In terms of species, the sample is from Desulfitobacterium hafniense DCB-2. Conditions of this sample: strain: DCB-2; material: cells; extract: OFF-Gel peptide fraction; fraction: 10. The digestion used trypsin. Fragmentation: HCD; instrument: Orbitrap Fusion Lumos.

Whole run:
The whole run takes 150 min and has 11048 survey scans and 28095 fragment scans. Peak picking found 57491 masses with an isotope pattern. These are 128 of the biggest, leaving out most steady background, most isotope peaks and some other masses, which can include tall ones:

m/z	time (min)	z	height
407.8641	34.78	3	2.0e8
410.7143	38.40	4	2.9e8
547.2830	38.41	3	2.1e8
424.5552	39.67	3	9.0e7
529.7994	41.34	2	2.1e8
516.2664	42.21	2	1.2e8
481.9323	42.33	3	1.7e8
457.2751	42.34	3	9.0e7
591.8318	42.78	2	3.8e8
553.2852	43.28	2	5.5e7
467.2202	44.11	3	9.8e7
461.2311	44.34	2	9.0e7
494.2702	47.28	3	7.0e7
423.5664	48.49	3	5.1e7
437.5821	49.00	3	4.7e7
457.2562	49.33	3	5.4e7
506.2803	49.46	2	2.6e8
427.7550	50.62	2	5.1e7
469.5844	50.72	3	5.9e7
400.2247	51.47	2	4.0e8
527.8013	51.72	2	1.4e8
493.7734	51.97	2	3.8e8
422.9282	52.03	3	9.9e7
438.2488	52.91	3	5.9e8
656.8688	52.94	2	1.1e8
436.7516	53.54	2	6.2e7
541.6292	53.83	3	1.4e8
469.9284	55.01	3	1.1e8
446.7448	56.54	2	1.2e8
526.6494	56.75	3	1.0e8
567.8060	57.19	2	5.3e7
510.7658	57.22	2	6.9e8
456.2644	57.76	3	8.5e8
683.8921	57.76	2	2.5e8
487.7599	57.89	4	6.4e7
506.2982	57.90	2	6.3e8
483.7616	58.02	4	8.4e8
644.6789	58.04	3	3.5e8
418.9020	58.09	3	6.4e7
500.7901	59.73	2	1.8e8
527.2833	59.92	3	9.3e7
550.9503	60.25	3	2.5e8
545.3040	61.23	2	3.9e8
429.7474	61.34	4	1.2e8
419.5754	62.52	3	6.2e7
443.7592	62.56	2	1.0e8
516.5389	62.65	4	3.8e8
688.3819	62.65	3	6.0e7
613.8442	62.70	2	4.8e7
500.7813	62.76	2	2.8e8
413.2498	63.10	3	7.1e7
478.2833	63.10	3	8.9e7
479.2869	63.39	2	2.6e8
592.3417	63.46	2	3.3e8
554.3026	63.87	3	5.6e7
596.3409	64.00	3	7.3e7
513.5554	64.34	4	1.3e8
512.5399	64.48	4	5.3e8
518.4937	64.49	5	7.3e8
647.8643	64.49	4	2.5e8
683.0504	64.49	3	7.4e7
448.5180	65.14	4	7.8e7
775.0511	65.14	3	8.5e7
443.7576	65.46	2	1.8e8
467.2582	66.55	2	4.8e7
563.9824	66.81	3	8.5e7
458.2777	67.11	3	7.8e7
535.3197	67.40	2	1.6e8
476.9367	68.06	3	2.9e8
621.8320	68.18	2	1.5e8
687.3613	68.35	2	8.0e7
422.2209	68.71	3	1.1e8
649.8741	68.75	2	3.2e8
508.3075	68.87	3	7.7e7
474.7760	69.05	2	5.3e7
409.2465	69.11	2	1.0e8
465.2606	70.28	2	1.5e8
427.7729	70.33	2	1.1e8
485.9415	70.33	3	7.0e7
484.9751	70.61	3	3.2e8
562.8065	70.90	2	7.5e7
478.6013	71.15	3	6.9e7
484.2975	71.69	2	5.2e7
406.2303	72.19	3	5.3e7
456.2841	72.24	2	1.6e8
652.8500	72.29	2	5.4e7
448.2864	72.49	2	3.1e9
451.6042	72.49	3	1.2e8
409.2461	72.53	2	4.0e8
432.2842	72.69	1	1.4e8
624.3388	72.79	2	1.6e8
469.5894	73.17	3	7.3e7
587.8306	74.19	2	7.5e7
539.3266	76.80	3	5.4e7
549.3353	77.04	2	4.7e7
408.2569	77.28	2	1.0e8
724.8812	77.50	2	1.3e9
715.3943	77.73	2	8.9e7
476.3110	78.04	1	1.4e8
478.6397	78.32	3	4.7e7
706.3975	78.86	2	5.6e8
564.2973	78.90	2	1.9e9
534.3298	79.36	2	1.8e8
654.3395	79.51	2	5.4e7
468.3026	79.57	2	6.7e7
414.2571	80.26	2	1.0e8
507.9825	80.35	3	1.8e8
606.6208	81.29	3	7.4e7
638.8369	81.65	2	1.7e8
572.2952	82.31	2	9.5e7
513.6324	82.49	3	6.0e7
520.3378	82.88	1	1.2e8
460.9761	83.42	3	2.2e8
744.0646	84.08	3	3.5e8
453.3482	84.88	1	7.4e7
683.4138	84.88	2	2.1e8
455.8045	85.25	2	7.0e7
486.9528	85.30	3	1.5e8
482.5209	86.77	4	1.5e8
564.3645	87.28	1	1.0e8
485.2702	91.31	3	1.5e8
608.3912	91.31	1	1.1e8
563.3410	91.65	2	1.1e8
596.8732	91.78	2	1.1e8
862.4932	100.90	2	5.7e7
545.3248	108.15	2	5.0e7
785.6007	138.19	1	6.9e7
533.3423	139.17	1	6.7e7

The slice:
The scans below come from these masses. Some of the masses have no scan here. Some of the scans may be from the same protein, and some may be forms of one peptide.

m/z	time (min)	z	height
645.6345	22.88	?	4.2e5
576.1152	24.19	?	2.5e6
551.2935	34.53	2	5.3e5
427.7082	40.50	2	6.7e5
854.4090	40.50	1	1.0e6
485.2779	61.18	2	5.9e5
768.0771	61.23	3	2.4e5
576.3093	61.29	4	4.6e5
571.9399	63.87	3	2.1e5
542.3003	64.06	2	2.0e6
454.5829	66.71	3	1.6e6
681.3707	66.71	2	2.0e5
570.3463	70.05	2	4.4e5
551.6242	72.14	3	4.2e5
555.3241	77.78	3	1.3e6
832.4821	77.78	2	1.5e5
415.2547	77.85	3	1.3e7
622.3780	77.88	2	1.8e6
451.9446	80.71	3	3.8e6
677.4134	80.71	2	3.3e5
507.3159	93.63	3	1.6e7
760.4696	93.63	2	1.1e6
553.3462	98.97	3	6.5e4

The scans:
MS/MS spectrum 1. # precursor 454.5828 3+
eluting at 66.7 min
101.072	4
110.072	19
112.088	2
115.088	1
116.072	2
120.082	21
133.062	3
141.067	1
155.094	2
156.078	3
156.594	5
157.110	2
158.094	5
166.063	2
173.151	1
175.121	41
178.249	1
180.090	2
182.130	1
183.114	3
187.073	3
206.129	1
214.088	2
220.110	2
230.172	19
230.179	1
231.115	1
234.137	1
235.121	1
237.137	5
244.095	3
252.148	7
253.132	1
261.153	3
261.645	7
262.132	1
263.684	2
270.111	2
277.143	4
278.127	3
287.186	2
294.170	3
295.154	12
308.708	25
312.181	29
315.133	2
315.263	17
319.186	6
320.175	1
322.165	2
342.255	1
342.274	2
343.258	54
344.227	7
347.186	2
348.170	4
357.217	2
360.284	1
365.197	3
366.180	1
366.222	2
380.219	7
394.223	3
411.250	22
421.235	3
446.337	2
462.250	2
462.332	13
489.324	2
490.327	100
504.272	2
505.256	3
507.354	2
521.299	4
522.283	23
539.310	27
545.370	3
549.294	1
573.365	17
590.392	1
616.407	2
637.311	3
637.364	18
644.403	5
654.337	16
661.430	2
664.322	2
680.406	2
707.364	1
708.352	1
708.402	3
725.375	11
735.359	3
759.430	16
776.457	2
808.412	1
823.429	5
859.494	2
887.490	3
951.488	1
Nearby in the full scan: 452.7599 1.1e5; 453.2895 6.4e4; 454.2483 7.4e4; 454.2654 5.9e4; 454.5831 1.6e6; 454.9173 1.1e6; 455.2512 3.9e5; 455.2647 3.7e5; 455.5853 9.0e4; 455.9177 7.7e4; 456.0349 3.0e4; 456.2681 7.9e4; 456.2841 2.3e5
Assignments: y1 (175.121) | y2 (312.181) | y2²⁺ (156.594) | y3 (411.250) | y3²⁺ (206.129) | y4 (539.310) | y5 (654.337) | y6 (725.375) | b1 (343.258) | b2 (490.327) | b3 (637.364) | b4 (708.402) | b5 (823.429) | b6 (951.488) | y1-H2O (157.110) | y1-NH3 (158.094) | y2-H2O (294.170) | y2-NH3 (295.154) | y3-NH3 (394.223) | y4-H2O (521.299) | y4-NH3 (522.283) | y4-NH3²⁺ (261.645) | y5-NH3 (637.311) | y6-H2O (707.364) | y6-NH3 (708.352) | y7-CH4SO (808.412) | b3-CH4SO (573.365) | b4-CH4SO (644.403) | b5-CH4SO (759.430) | b6-CH4SO (887.490) | a1 (315.263) | a2 (462.332) | a4 (680.406) | int. AD (187.073) | int. VH (237.137) | int. DQ (244.095) | int. ADQ (315.133) | int. QVH (365.197) | imm Q (101.072) | imm H (110.072) | imm R-NH3 (112.088) | imm F (120.082) | cleaved tag (230.172)
Ranking:
  [+229.1629]-IFM[+15.9949]ADQVHR	99%

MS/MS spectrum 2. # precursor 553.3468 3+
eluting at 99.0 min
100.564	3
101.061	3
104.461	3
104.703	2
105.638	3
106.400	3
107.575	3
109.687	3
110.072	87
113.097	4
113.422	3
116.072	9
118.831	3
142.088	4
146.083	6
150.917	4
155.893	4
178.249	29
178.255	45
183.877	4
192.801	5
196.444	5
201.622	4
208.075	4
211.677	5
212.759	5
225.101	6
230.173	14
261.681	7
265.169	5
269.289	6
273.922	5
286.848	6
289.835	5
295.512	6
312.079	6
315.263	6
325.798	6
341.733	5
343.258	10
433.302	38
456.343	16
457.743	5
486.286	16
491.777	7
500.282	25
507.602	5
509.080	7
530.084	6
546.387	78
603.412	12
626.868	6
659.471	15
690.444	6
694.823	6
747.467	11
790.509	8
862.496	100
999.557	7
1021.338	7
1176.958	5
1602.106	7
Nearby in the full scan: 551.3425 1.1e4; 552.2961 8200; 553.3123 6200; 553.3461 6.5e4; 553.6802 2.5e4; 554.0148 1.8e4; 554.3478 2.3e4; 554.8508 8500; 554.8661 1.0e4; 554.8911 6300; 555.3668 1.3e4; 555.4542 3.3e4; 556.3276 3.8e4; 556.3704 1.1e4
Assignments: y2 (433.302) | y3 (546.387) | y4 (659.471) | b1 (343.258) | b2 (456.343) | b3 (603.412) | b4 (690.444) | b5 (747.467) | b6 (862.496) | b7 (999.557) | b7²⁺ (500.282) | a1 (315.263) | imm H (110.072) | cleaved tag (230.173)
Ranking:
  [+229.1629]-ILFSGDHILGK[+229.1629]	99%

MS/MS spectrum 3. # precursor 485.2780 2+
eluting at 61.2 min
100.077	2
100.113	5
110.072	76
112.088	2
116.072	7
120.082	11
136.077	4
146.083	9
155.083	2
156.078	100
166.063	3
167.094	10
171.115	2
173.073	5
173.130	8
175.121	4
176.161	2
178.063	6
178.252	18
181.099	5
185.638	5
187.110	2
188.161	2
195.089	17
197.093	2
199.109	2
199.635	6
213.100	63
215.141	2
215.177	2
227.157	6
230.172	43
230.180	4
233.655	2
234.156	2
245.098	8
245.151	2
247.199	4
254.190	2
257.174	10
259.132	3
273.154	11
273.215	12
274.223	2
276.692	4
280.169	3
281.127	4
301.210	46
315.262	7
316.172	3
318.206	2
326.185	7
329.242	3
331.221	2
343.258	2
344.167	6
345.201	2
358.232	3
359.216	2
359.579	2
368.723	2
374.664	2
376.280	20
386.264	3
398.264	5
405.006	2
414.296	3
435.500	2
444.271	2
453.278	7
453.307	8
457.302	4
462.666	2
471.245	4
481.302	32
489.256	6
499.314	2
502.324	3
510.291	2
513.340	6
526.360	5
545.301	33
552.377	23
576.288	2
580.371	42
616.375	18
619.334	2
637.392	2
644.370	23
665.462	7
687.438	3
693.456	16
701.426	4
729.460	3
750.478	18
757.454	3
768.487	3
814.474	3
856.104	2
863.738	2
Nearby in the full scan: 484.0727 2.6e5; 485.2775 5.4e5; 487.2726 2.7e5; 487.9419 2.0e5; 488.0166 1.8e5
Assignments: y1 (156.078) | y2 (213.100) | y3 (326.185) | b1 (301.210) | b2 (398.264) | b3 (545.301) | b4 (644.370) | b5 (757.454) | b6 (814.474) | y2-H2O (195.089) | b3-CH4SO (481.302) | b4-CH4SO (580.371) | b5-CH4SO (693.456) | b6-CH4SO (750.478) | a1 (273.215) | a4 (616.375) | a5 (729.460) | precursor-CH4SO²⁺ (453.278) | int. IG (171.115) | int. PM[+15.9949] (245.098) | int. PM[+15.9949]V (344.167) | imm H (110.072) | cleaved tag (230.172)
Ranking:
  [+229.1629]-APM[+15.9949]VIGH	99%

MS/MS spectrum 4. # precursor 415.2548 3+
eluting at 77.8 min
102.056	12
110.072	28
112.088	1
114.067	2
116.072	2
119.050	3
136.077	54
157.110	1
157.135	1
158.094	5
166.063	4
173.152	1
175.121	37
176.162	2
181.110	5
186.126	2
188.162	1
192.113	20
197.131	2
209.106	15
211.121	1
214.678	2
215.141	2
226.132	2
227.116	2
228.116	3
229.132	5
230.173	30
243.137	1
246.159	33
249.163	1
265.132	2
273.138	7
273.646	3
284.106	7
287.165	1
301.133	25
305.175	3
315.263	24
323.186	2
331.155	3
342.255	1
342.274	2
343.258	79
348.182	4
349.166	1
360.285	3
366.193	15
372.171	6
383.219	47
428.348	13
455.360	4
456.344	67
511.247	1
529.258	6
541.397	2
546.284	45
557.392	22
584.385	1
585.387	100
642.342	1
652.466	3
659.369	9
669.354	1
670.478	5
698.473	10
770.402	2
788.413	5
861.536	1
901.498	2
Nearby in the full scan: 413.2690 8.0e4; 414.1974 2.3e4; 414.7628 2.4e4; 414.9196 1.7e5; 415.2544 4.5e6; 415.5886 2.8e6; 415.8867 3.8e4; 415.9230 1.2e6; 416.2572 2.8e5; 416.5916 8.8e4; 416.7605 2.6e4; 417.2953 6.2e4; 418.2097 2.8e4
Assignments: y1 (175.121) | y2 (246.159) | y3 (383.219) | y3²⁺ (192.113) | y4 (546.284) | y4²⁺ (273.646) | y5 (659.369) | y6 (788.413) | y7 (901.498) | b1 (343.258) | b2 (456.344) | b3 (585.387) | b4 (698.473) | b5 (861.536) | y1-H2O (157.110) | y1-NH3 (158.094) | y2-NH3 (229.132) | y3-NH3 (366.193) | y4-NH3 (529.258) | y4-NH3²⁺ (265.132) | y5-NH3 (642.342) | y6-H2O (770.402) | a1 (315.263) | a2 (428.348) | a3 (557.392) | a4 (670.478) | int. HA-CO (181.110) | int. HA (209.106) | int. IE-CO (215.141) | int. IE (243.137) | int. YH-CO (273.138) | int. YH (301.133) | int. YHA (372.171) | imm E (102.056) | imm H (110.072) | imm R-NH3 (112.088) | imm Y (136.077) | cleaved tag (230.173)
Ranking:
  [+229.1629]-LIEIYHAR	99%

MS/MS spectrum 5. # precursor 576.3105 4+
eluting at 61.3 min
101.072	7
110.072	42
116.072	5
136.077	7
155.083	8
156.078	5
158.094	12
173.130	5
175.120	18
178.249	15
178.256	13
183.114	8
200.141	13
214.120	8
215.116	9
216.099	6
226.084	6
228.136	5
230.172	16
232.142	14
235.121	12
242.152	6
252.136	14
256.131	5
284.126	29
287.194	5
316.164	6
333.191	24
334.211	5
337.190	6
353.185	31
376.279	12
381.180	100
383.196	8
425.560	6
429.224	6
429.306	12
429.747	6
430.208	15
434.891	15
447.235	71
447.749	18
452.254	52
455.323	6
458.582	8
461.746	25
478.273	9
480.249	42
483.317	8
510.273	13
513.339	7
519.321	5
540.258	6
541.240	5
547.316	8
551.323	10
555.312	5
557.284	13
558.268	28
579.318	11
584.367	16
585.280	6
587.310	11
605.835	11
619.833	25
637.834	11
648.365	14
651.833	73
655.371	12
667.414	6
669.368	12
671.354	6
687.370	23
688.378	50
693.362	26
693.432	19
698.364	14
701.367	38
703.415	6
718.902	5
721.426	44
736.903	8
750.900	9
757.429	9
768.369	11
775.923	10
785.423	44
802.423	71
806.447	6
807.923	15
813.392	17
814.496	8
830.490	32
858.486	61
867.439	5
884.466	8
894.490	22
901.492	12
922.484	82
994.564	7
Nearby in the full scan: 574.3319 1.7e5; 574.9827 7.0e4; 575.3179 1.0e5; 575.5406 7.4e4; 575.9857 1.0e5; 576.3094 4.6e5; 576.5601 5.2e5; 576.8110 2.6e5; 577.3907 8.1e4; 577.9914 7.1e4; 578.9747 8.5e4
Assignments: y1 (175.120) | y2 (232.142) | y3 (333.191) | y4 (447.235) | y6 (688.378) | y7 (802.423) | y8 (901.492) | b1 (287.194) | b3 (547.316) | b4 (648.365) | b5 (785.423) | b6 (922.484) | b6²⁺ (461.746) | b7²⁺ (510.273) | b9²⁺ (587.310) | b10²⁺ (651.833) | b10³⁺ (434.891) | b11²⁺ (701.367) | b12²⁺ (750.900) | b13²⁺ (807.923) | y1-NH3 (158.094) | y2-NH3 (215.116) | y3-NH3 (316.164) | y4-H2O (429.224) | y4-NH3 (430.208) | y5-H2O (557.284) | y5-NH3 (558.268) | y6-NH3 (671.354) | y8-NH3 (884.466) | b3-CH4SO (483.317) | b4-CH4SO (584.367) | b5-CH4SO (721.426) | b6-CH4SO (858.486) | a3 (519.321) | a5 (757.429) | a6 (894.490) | int. PG (155.083) | int. NL-CO (200.141) | int. VN (214.120) | int. NT (216.099) | int. NL (228.136) | int. HP (235.121) | int. LQ (242.152) | int. PPG (252.136) | int. PGE (284.126) | int. PPGE (381.180) | int. PGEV (383.196) | int. PPGEV (480.249) | int. PPGEVV (579.318) | imm Q (101.072) | imm H (110.072) | cleaved tag (230.172)
Ranking:
  [+229.1629]-GM[+15.9949]ITHHPPGEVVNLQNTGR	99%

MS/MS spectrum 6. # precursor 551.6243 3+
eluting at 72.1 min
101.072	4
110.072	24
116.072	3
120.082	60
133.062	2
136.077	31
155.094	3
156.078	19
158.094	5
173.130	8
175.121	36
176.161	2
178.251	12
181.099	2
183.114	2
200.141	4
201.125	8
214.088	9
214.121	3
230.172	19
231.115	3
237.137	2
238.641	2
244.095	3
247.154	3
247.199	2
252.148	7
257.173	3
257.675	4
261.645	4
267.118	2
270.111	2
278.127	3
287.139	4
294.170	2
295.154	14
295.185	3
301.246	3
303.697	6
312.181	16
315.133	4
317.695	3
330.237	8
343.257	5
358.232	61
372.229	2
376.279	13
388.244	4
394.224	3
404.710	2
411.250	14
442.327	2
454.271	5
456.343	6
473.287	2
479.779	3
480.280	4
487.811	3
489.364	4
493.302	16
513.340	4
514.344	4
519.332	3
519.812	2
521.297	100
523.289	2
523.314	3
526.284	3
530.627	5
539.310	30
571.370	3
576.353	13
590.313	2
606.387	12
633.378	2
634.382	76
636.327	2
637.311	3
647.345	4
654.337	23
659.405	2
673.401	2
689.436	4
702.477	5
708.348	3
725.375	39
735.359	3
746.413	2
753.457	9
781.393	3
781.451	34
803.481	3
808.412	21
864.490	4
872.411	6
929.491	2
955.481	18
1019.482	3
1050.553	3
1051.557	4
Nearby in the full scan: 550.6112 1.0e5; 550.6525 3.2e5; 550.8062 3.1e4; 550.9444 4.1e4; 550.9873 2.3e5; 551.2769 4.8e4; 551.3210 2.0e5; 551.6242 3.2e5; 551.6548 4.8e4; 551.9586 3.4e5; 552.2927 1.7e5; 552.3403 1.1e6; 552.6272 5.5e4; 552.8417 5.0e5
Relative to scan 1, this peptide measures about 291.12 Da heavier. Shared peaks include scan 1's y1, y2, y3, y4, y5 and y6. Moved by the same mass: scan 1's b1 to 634.382 (b3 here), b2 to 781.451 (b4 here).
Assignments: y1 (175.121) | y2 (312.181) | y3 (411.250) | y4 (539.310) | y5 (654.337) | y6 (725.375) | y7 (872.411) | y8 (1019.482) | b1 (358.232) | b2 (521.297) | b3 (634.382) | b4 (781.451) | y1-NH3 (158.094) | y2-H2O (294.170) | y2-NH3 (295.154) | y3-NH3 (394.224) | y4-NH3²⁺ (261.645) | y5-H2O (636.327) | y5-NH3 (637.311) | y6-NH3 (708.348) | y7-CH4SO (808.412) | y8-CH4SO (955.481) | b5-CH4SO (864.490) | b7-CH4SO (1050.553) | a1 (330.237) | a2 (493.302) | a3 (606.387) | a4 (753.457) | int. VH (237.137) | int. DQ (244.095) | int. ADQ (315.133) | imm Q (101.072) | imm H (110.072) | imm F (120.082) | imm Y (136.077) | cleaved tag (230.172) | b7-CH4SO M+1 (1051.557)
Ranking:
  [+229.1629]-QYIFM[+15.9949]ADQVHR	99%

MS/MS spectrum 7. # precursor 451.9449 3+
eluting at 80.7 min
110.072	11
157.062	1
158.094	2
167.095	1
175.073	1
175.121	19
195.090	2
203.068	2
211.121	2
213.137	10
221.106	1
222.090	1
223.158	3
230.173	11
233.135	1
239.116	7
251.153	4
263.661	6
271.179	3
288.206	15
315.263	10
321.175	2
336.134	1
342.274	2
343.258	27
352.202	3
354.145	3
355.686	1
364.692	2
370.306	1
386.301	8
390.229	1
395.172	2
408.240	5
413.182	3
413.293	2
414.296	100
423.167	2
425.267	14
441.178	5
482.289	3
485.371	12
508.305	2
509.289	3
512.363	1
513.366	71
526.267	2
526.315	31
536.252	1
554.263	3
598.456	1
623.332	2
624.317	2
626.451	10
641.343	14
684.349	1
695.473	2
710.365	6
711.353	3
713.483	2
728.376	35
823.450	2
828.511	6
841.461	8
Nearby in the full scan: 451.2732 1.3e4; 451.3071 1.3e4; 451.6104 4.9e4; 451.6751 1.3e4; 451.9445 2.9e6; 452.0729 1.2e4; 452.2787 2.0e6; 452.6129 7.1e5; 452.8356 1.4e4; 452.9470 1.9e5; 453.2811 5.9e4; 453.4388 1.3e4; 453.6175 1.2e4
Assignments: y1 (175.121) | y2 (288.206) | y3 (425.267) | y3²⁺ (213.137) | y4 (526.315) | y4²⁺ (263.661) | y5 (641.343) | y5²⁺ (321.175) | y6 (728.376) | y6²⁺ (364.692) | y7 (841.461) | b1 (343.258) | b2 (414.296) | b3 (513.366) | b4 (626.451) | b5 (713.483) | b6 (828.511) | y1-NH3 (158.094) | y2-NH3 (271.179) | y3-NH3 (408.240) | y4-H2O (508.305) | y4-NH3 (509.289) | y5-H2O (623.332) | y5-NH3 (624.317) | y6-H2O (710.365) | y6-NH3 (711.353) | y6-H2O²⁺ (355.686) | y7-H2O (823.450) | b5-H2O (695.473) | a1 (315.263) | a2 (386.301) | a3 (485.371) | a4 (598.456) | int. SD-CO (175.073) | int. SD (203.068) | int. TH-CO (211.121) | int. TH-H2O (221.106) | int. HL-CO (223.158) | int. TH (239.116) | int. HL (251.153) | int. DTH-H2O (336.134) | int. THL (352.202) | int. DTH (354.145) | int. SDTH (441.178) | imm H (110.072) | cleaved tag (230.173)
Ranking:
  [+229.1629]-IAVLSDTHLR	99%

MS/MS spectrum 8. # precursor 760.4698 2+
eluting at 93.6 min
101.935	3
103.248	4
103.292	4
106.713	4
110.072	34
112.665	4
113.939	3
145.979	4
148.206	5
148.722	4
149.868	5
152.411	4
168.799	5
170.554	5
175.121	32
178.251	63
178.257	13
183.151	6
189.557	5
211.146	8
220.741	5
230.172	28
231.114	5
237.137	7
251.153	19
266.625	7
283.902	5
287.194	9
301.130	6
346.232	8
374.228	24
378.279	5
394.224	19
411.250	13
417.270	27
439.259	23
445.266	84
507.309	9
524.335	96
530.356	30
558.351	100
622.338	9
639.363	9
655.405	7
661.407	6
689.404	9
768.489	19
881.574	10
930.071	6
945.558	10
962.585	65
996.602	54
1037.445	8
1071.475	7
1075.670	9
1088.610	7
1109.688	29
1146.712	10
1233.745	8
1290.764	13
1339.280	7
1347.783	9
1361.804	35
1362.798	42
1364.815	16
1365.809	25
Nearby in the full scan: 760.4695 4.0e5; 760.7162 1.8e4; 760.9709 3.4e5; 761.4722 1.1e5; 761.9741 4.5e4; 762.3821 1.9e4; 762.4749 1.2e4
Assignments: y1 (175.121) | y3 (411.250) | y4 (524.335) | y5 (639.363) | y8 (962.585) | y9 (1075.670) | y10 (1146.712) | y11 (1233.745) | b1 (287.194) | b2 (374.228) | b3 (445.266) | b4 (558.351) | b5 (655.405) | b6 (768.489) | b7 (881.574) | b8 (996.602) | b9 (1109.688) | y3-NH3 (394.224) | y4-NH3 (507.309) | y5-NH3 (622.338) | y8-NH3 (945.558) | a2 (346.232) | a3 (417.270) | a4 (530.356) | int. IP-CO (183.151) | int. IP (211.146) | int. HV (237.137) | int. LH (251.153) | int. PLID (439.259) | int. PLIDLH (689.404) | imm H (110.072) | cleaved tag (230.172)
Ranking:
  [+229.1629]-GSAIPLIDLHVR	99%

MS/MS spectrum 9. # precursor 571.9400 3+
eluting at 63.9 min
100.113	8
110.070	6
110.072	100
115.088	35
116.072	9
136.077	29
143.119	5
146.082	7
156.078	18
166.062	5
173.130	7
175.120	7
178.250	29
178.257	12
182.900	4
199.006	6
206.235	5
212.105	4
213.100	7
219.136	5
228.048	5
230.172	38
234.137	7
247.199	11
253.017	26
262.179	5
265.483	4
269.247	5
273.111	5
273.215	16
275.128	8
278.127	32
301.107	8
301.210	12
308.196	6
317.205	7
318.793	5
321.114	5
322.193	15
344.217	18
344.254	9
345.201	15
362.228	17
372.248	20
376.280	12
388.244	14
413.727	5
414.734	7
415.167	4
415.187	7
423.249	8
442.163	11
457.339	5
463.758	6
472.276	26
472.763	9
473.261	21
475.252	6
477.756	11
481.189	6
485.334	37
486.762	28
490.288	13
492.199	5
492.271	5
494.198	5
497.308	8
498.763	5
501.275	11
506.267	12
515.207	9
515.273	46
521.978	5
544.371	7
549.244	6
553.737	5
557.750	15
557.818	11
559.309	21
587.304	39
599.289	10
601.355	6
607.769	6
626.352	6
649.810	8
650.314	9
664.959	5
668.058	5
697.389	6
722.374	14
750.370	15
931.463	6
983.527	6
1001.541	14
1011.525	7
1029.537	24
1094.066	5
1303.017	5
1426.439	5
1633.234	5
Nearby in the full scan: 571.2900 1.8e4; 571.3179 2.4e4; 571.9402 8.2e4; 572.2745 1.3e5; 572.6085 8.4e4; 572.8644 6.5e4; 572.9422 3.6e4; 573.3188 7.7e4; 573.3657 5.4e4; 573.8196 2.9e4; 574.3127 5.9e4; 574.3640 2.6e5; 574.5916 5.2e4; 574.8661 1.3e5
Assignments: nothing assigned
Ranking: no reliable match

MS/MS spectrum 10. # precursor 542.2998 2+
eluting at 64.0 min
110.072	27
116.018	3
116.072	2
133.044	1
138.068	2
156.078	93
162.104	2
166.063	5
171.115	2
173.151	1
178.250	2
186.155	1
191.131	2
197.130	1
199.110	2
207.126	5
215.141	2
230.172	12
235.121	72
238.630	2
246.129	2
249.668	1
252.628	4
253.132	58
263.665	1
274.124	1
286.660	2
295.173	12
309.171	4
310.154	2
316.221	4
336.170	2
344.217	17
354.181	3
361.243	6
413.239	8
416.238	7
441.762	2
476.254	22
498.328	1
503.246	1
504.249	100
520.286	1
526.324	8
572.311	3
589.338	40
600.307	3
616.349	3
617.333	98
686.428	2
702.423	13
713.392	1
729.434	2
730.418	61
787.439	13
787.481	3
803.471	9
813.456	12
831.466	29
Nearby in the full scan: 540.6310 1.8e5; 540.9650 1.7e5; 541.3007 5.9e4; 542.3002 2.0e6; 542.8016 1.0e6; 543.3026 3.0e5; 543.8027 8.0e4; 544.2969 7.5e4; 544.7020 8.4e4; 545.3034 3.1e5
Assignments: y1 (156.078) | y2 (253.132) | y3 (354.181) | b1 (344.217) | b2 (504.249) | b3 (617.333) | b4 (730.418) | b5 (831.466) | y1-H2O (138.068) | y2-H2O (235.121) | y3-H2O (336.170) | b3-NH3 (600.307) | b4-NH3 (713.392) | b5-H2O (813.456) | a1 (316.221) | a2 (476.254) | a3 (589.338) | a4 (702.423) | a5 (803.471) | int. TP-CO (171.115) | int. IT-H2O (197.130) | int. TP (199.110) | int. IT (215.141) | int. C[+57.0215]I-CO (246.129) | int. C[+57.0215]I (274.124) | imm H (110.072) | imm C(cam) (133.044) | cleaved tag (230.172)
Ranking:
  [+229.1629]-NC[+57.0215]IITPH	99%

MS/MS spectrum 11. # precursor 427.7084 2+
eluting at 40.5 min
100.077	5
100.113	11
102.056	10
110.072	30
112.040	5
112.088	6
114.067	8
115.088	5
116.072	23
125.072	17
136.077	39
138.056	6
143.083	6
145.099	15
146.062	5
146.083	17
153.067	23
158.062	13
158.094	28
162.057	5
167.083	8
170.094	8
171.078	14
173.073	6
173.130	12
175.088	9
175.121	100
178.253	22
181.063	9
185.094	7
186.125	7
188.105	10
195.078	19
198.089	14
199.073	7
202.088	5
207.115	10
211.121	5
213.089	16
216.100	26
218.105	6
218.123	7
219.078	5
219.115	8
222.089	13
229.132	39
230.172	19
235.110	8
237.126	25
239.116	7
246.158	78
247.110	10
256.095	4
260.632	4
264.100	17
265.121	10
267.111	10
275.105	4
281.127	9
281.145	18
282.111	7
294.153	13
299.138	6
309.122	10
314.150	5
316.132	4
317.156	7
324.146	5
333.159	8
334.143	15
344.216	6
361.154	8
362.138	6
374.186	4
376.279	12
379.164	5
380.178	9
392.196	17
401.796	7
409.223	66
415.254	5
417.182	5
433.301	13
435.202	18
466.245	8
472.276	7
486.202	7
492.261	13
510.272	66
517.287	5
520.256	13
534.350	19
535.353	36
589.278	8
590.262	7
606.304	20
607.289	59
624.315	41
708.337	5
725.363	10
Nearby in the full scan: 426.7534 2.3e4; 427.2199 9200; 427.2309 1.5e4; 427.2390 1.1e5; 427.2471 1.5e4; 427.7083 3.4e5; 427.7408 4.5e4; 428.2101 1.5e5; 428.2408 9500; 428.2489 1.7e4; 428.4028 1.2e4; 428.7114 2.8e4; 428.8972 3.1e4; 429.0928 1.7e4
Assignments: y1 (175.121) | y2 (246.158) | y3 (409.223) | y4 (510.272) | y5 (624.315) | y6 (725.363) | y1-NH3 (158.094) | y2-NH3 (229.132) | y3-NH3 (392.196) | y4-H2O (492.261) | y5-H2O (606.304) | y5-NH3 (607.289) | y6-NH3 (708.337) | b2-H2O (213.089) | a1 (102.056) | int. TN-CO (188.105) | int. TN-H2O (198.089) | int. YA-CO (207.115) | int. TN (216.100) | int. YA (235.110) | int. TY-CO (237.126) | int. TY-H2O (247.110) | int. TY (265.121) | int. NTY-H2O (361.154) | int. NTY (379.164) | imm R-NH3 (112.088) | imm Y (136.077)
Ranking:
  [+42.0106]-STNTYAR	99%

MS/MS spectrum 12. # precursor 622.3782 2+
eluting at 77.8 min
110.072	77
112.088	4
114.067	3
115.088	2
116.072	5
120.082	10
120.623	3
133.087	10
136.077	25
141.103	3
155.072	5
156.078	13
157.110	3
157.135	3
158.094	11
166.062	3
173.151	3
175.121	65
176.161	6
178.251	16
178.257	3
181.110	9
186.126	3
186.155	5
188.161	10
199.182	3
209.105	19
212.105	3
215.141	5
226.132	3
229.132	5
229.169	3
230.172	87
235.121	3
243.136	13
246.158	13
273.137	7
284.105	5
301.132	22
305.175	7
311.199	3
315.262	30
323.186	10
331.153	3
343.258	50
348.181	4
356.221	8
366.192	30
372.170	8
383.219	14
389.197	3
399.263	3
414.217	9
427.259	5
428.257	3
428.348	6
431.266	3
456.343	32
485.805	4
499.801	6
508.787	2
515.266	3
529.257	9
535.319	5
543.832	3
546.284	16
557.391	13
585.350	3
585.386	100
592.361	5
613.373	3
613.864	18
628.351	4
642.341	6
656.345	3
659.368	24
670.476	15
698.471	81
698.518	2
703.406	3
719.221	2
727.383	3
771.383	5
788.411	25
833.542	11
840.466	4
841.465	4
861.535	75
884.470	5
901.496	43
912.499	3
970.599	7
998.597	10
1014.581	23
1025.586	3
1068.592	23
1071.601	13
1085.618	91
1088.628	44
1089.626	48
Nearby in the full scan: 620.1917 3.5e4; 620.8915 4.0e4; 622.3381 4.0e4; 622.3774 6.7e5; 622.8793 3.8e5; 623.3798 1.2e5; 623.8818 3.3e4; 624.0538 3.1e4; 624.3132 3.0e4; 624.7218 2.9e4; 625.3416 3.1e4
The same neutral mass as scan 4, in a different charge state and at about the same time. Recurring here: scan 4's b5, y1, y2, y3, y4, y5, y6 and y7.
Assignments: y1 (175.121) | y2 (246.158) | y3 (383.219) | y4 (546.284) | y5 (659.368) | y6 (788.411) | y7 (901.496) | b1 (343.258) | b2 (456.343) | b3 (585.386) | b4 (698.471) | b5 (861.535) | b6 (998.597) | b6²⁺ (499.801) | b7²⁺ (535.319) | y1-H2O (157.110) | y1-NH3 (158.094) | y2-NH3 (229.132) | y3-NH3 (366.192) | y4-NH3 (529.257) | y5-NH3 (642.341) | y6-NH3 (771.383) | y7-NH3 (884.470) | a1 (315.262) | a2 (428.348) | a3 (557.391) | a4 (670.476) | a5 (833.542) | a6 (970.599) | precursor-H2O²⁺ (613.373) | precursor-NH3²⁺ (613.864) | int. HA-CO (181.110) | int. HA (209.105) | int. IE-CO (215.141) | int. IE (243.136) | int. YH-CO (273.137) | int. YH (301.132) | int. IEI (356.221) | int. YHA (372.170) | int. IYH (414.217) | imm H (110.072) | imm R-NH3 (112.088) | imm Y (136.077) | cleaved tag (230.172)
Ranking:
  [+229.1629]-LIEIYHAR	99%

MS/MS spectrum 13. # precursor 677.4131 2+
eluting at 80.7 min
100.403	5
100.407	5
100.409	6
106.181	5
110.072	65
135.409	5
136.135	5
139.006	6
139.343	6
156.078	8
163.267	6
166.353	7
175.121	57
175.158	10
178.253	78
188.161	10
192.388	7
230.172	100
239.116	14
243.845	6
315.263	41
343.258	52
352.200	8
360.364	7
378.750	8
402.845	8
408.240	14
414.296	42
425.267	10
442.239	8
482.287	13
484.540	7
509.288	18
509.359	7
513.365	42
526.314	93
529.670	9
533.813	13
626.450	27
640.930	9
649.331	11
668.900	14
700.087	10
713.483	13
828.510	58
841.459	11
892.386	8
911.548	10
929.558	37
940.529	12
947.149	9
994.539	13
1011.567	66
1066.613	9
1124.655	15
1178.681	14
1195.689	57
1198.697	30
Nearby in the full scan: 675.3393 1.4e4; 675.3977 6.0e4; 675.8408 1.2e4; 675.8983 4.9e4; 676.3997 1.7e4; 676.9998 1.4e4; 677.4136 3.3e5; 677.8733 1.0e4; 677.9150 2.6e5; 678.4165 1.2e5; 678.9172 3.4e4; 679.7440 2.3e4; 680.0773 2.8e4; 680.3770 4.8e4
The same neutral mass as scan 7, at another charge and at about the same time. Recurring here: scan 7's b3, b4, b5, b6, y1, y3, y4 and y7.
Assignments: y1 (175.121) | y3 (425.267) | y4 (526.314) | y7 (841.459) | y8 (940.529) | y9 (1011.567) | b1 (343.258) | b2 (414.296) | b3 (513.365) | b4 (626.450) | b5 (713.483) | b6 (828.510) | b7 (929.558) | b8 (1066.613) | b8²⁺ (533.813) | y3-NH3 (408.240) | y4-NH3 (509.288) | y9-NH3 (994.539) | b7-H2O (911.548) | a1 (315.263) | precursor-NH3²⁺ (668.900) | int. TH (239.116) | int. THL (352.200) | imm H (110.072) | cleaved tag (230.172)
Ranking:
  [+229.1629]-IAVLSDTHLR	99%

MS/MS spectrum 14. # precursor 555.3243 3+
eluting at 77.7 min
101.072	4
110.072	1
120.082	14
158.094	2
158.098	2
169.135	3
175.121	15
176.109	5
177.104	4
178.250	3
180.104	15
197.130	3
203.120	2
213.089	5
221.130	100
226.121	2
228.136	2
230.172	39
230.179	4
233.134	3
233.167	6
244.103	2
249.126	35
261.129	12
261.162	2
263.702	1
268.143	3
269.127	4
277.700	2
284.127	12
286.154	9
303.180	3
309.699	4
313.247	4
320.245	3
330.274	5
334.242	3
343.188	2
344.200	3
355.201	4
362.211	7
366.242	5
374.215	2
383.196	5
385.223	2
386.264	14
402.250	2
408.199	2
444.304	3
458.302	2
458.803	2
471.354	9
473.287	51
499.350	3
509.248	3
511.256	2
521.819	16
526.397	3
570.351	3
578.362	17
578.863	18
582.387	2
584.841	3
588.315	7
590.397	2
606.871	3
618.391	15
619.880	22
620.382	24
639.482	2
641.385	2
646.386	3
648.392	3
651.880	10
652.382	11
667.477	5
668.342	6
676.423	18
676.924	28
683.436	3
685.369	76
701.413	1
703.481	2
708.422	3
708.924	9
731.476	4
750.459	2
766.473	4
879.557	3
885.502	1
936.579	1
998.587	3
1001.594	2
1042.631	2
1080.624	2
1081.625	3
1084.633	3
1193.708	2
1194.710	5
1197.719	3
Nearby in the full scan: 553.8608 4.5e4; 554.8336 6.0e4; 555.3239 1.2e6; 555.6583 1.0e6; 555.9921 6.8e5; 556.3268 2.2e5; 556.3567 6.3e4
Assignments: y1 (175.121) | y2 (303.180) | y3 (402.250) | y4 (473.287) | y5 (588.315) | y6 (685.369) | y6²⁺ (343.188) | y7 (1042.631) | y7²⁺ (521.819) | y8²⁺ (578.362) | y9²⁺ (651.880) | y10²⁺ (708.422) | b2 (249.126) | b3 (362.211) | b4 (509.248) | y1-NH3 (158.094) | y2-NH3 (286.154) | y3-NH3 (385.223) | y6-NH3 (668.342) | y9-CH4SO²⁺ (619.880) | y10-CH4SO²⁺ (676.423) | b3-H2O (344.200) | a2 (221.130) | int. PD (213.089) | int. VQ (228.136) | int. IM[+15.9949]-CO (233.134) | int. FI-CO (233.167) | int. IM[+15.9949] (261.129) | int. FI (261.162) | int. PDA (284.127) | int. IM[+15.9949]L (374.215) | int. PDAV (383.196) | int. FIM[+15.9949] (408.199) | int. LK[+229.1629] (471.354) | int. PDAVQ (511.256) | int. K[+229.1629]PD (570.351) | int. M[+15.9949]LK[+229.1629] (618.391) | int. K[+229.1629]PDA (641.385) | int. LK[+229.1629]PD (683.436) | int. IM[+15.9949]LK[+229.1629] (731.476) | imm Q (101.072) | imm F (120.082) | cleaved tag (230.172) | y8²⁺ M+1 (578.863) | y9-CH4SO²⁺ M+1 (620.382) | y9²⁺ M+1 (652.382) | y10-CH4SO²⁺ M+1 (676.924)
Ranking:
  TFIM[+15.9949]LK[+229.1629]PDAVQR	99%

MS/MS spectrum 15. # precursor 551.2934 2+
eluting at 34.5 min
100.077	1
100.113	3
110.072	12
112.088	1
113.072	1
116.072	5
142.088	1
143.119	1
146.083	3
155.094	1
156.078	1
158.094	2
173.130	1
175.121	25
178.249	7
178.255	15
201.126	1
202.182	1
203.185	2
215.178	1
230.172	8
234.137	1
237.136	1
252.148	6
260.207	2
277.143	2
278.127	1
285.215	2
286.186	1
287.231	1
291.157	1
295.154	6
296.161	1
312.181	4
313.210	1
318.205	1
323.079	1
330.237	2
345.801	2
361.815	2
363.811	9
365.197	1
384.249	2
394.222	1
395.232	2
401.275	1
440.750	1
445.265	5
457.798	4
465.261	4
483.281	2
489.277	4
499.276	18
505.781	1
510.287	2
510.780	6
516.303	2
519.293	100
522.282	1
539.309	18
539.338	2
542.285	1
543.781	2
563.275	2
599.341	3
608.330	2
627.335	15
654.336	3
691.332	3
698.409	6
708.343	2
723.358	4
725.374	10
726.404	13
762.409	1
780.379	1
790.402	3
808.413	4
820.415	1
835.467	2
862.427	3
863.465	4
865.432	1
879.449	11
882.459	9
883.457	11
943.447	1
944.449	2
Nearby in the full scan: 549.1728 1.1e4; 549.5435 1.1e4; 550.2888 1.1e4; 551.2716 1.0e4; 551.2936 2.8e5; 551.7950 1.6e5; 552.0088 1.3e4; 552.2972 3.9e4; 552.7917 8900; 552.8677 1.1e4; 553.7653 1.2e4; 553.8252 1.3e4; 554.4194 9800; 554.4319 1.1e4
Relative to scan 1, this peptide measures about 260.15 Da lighter. Recurring here: that scan's y1, y2, y4, y5 and y6. Shifted by that mass: scan 1's b5 to 563.275 (b3 here), b6 to 691.332 (b4 here).
Assignments: y1 (175.121) | y2 (312.181) | y4 (539.309) | y5 (654.336) | y6 (725.374) | b3 (563.275) | b4 (691.332) | b5 (790.402) | y1-NH3 (158.094) | y2-NH3 (295.154) | y3-NH3 (394.222) | y4-NH3 (522.282) | y6-NH3 (708.343) | b2-CH4SO (384.249) | b3-CH4SO (499.276) | b4-CH4SO (627.335) | b5-CH4SO (726.404) | b6-CH4SO (863.465) | a5 (762.409) | precursor-CH4SO²⁺ (519.293) | precursor-H2O²⁺ (542.285) | int. QVH (365.197) | imm H (110.072) | imm R-NH3 (112.088) | cleaved tag (230.172)
Ranking:
  [+229.1629]-M[+15.9949]ADQVHR	99%

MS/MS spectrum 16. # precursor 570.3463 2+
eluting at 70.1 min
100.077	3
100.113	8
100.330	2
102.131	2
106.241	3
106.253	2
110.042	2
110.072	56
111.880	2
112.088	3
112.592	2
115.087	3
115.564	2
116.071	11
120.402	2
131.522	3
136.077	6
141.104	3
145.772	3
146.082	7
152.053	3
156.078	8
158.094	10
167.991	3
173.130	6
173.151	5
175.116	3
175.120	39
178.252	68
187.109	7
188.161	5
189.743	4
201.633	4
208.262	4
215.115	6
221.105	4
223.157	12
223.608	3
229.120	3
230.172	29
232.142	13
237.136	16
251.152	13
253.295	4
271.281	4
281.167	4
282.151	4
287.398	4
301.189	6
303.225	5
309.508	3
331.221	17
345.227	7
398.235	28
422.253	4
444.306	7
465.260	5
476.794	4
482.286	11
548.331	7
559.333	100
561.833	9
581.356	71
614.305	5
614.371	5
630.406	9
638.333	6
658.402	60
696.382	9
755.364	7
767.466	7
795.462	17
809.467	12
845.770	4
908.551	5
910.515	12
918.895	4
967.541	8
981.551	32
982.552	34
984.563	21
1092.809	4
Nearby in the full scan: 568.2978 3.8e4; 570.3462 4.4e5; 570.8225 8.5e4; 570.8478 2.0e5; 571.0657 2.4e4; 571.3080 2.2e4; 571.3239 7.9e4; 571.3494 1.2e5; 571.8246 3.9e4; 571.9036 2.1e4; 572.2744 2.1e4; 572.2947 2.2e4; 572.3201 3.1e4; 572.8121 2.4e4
Assignments: y1 (175.120) | y2 (232.142) | y3 (345.227) | y4 (482.286) | y5 (581.356) | y6 (696.382) | y7 (809.467) | b1 (331.221) | b2 (444.306) | b3 (559.333) | b4 (658.402) | b5 (795.462) | b5²⁺ (398.235) | b6 (908.551) | y1-NH3 (158.094) | y2-NH3 (215.115) | y4-NH3 (465.260) | a1 (303.225) | a4 (630.406) | a5 (767.466) | precursor-NH3²⁺ (561.833) | int. HI-CO (223.157) | int. LD (229.120) | int. VH (237.136) | int. HI (251.152) | imm H (110.072) | imm R-NH3 (112.088) | cleaved tag (230.172)
Ranking:
  [+229.1629]-TLDVHIGR	99%

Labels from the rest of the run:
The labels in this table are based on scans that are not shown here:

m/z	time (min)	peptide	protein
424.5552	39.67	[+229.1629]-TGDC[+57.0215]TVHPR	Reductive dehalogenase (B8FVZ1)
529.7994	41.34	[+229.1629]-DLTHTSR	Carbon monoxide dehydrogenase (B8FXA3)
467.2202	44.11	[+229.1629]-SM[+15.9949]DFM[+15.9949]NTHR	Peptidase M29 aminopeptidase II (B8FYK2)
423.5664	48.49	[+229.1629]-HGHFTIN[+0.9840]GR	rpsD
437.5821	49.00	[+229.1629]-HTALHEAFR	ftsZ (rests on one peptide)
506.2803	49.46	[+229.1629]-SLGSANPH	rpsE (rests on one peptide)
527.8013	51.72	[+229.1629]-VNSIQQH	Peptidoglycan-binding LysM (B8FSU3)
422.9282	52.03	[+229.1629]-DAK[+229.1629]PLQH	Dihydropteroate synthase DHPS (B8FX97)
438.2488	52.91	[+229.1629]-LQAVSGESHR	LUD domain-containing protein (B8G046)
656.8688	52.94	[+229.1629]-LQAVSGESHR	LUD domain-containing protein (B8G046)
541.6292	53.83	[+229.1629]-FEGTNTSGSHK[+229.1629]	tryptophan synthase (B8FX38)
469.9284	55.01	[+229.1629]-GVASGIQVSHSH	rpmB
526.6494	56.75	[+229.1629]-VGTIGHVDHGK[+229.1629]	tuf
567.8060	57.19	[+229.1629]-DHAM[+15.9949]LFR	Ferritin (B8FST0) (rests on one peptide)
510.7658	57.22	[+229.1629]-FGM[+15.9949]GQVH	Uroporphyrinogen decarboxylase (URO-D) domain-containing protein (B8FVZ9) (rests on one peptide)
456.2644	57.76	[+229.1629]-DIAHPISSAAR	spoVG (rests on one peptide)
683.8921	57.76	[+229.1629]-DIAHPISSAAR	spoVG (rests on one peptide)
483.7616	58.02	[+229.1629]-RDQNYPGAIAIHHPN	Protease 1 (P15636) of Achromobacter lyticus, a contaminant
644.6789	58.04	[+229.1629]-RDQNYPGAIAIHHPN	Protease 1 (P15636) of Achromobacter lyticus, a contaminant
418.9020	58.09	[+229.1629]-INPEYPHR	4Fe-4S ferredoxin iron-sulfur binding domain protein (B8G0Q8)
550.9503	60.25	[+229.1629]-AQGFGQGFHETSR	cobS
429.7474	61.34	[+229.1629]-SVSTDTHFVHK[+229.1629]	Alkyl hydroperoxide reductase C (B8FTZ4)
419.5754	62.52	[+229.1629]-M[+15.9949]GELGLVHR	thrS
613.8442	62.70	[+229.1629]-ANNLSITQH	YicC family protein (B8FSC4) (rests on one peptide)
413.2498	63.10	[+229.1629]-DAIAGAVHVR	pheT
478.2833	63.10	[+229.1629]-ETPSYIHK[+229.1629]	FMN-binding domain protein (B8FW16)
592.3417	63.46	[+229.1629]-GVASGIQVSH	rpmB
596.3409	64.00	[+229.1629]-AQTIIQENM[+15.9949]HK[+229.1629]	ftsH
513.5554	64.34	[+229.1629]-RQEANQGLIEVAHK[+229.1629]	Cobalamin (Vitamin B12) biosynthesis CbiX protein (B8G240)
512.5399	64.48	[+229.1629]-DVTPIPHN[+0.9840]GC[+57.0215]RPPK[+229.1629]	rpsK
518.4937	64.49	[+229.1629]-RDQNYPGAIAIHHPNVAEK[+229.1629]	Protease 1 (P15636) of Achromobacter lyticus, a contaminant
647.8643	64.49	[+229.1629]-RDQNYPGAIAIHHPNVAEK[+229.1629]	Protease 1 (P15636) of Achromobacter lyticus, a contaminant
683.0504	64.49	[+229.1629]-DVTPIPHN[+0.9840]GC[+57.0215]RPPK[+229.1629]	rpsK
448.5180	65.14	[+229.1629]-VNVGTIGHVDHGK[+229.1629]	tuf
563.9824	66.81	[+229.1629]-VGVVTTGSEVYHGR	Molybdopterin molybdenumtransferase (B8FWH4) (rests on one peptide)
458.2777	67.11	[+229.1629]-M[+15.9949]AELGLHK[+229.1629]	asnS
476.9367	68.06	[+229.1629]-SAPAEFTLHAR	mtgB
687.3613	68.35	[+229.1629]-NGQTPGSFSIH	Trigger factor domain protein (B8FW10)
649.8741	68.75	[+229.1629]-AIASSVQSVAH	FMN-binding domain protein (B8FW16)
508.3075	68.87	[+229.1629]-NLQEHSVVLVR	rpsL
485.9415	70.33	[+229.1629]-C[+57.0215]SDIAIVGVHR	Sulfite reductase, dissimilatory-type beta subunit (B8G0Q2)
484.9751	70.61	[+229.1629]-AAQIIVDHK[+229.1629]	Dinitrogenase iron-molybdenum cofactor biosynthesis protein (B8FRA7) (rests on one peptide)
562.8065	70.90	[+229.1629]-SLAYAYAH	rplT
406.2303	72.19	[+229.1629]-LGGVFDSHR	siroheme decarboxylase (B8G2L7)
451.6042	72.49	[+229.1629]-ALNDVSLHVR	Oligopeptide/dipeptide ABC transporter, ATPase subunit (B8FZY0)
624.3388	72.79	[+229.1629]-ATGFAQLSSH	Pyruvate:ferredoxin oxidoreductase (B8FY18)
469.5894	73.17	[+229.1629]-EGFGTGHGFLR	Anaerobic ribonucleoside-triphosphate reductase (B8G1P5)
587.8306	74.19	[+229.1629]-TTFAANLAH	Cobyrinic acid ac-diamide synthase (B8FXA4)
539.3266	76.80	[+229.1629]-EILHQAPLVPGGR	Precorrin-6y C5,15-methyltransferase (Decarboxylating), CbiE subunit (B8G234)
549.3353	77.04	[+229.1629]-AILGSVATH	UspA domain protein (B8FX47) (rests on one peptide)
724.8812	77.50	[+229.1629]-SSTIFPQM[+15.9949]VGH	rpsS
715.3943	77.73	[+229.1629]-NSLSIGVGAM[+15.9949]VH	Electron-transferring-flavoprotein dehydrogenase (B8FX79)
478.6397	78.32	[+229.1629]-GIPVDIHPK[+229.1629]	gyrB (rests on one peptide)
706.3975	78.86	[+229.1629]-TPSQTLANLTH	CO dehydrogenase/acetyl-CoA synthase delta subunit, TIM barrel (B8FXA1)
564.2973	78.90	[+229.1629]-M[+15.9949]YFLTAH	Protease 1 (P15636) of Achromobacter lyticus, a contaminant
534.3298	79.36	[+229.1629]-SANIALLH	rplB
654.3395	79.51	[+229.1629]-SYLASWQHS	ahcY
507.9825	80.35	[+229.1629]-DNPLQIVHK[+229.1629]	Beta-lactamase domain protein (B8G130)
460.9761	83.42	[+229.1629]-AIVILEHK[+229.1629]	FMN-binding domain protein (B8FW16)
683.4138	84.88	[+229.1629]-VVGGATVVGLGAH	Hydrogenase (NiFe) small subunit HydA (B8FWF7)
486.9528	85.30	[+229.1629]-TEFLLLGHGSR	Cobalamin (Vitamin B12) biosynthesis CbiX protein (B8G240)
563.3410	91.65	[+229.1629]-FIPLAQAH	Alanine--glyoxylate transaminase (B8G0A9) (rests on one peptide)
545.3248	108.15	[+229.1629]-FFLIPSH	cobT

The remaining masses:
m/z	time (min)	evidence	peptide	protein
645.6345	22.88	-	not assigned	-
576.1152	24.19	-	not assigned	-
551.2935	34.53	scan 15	[+229.1629]-M[+15.9949]ADQVHR	Polyprenyl synthetase (B8G2N2)
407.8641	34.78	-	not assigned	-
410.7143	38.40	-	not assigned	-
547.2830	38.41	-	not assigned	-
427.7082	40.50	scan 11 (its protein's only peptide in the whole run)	[+42.0106]-STNTYAR	Uncharacterized protein (B8G0P6) (rests on one peptide)
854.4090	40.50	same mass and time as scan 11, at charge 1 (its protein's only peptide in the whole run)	[+42.0106]-STNTYAR	Uncharacterized protein (B8G0P6) (rests on one peptide)
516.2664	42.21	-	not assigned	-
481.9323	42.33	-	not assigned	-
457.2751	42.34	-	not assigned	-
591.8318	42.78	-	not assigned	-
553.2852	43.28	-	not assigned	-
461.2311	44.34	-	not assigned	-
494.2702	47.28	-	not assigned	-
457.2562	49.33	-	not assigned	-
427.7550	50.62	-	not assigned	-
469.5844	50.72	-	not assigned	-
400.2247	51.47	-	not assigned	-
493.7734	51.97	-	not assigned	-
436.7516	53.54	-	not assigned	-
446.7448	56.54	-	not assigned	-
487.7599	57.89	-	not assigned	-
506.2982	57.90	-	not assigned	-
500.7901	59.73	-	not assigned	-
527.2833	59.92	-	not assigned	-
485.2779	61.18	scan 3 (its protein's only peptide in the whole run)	[+229.1629]-APM[+15.9949]VIGH	CheC, inhibitor of MCP methylation (B8FTP7) (rests on one peptide)
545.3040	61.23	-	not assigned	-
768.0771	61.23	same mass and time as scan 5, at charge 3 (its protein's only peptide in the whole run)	[+229.1629]-GM[+15.9949]ITHHPPGEVVNLQNTGR	Secreted protein (B8FQ22) (rests on one peptide)
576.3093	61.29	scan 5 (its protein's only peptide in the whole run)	[+229.1629]-GM[+15.9949]ITHHPPGEVVNLQNTGR	Secreted protein (B8FQ22) (rests on one peptide)
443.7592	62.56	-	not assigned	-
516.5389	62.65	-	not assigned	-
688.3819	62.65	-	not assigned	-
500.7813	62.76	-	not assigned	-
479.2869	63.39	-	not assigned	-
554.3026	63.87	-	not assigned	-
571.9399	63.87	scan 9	not assigned	-
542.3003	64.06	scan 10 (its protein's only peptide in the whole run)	[+229.1629]-NC[+57.0215]IITPH	D-isomer specific 2-hydroxyacid dehydrogenase NAD-binding (B8FRX8) (rests on one peptide)
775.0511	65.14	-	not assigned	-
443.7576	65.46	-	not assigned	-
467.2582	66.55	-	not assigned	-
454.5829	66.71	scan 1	[+229.1629]-IFM[+15.9949]ADQVHR	Polyprenyl synthetase (B8G2N2)
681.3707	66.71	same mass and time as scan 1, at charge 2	[+229.1629]-IFM[+15.9949]ADQVHR	Polyprenyl synthetase (B8G2N2)
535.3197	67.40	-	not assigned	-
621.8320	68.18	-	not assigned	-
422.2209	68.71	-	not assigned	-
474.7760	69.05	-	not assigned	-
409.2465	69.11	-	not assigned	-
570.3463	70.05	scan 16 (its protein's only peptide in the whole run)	[+229.1629]-TLDVHIGR	Heme response regulator HssR (B8FPX2) (rests on one peptide)
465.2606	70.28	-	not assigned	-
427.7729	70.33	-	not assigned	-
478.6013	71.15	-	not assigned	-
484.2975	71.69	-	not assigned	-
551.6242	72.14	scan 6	[+229.1629]-QYIFM[+15.9949]ADQVHR	Polyprenyl synthetase (B8G2N2)
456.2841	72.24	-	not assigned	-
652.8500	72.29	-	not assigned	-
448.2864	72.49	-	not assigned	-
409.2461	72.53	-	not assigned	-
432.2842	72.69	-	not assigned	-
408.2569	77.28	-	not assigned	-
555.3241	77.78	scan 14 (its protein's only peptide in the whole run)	TFIM[+15.9949]LK[+229.1629]PDAVQR	ndk (rests on one peptide)
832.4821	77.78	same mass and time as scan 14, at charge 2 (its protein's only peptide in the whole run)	TFIM[+15.9949]LK[+229.1629]PDAVQR	ndk (rests on one peptide)
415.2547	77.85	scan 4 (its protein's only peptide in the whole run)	[+229.1629]-LIEIYHAR	Uncharacterized protein (B8FZZ3) (rests on one peptide)
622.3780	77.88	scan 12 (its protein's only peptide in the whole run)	[+229.1629]-LIEIYHAR	Uncharacterized protein (B8FZZ3) (rests on one peptide)
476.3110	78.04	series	probably a PEG-type polymer or detergent, in a series 44.026 Da apart in neutral mass	-
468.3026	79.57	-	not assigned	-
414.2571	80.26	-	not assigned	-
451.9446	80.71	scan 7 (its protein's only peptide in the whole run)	[+229.1629]-IAVLSDTHLR	Phosphoesterase (B8FZZ8) (rests on one peptide)
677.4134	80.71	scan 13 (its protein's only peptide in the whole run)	[+229.1629]-IAVLSDTHLR	Phosphoesterase (B8FZZ8) (rests on one peptide)
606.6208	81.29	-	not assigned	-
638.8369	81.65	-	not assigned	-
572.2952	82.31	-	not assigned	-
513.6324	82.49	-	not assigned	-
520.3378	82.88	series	probably a PEG-type polymer or detergent, in a series 44.026 Da apart in neutral mass	-
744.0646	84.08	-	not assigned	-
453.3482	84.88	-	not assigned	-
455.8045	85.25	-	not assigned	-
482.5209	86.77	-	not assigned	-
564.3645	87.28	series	probably a PEG-type polymer or detergent, in a series 44.026 Da apart in neutral mass	-
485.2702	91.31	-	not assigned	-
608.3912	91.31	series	probably a PEG-type polymer or detergent, in a series 44.026 Da apart in neutral mass	-
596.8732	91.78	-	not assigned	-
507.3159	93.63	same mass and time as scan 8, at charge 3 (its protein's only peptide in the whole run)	[+229.1629]-GSAIPLIDLHVR	CheW protein (B8FTN7) (rests on one peptide)
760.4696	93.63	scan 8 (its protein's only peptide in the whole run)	[+229.1629]-GSAIPLIDLHVR	CheW protein (B8FTN7) (rests on one peptide)
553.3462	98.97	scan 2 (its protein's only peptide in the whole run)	[+229.1629]-ILFSGDHILGK[+229.1629]	Beta-lactamase domain protein (B8FXU8) (rests on one peptide)
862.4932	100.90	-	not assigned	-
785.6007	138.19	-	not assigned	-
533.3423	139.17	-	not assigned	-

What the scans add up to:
- Scans 1, 6 and 15: 3 peptides of Polyprenyl synthetase (Dhaf_3364, B8G2N2). These scans cover residues 72-82 of its 251 residues.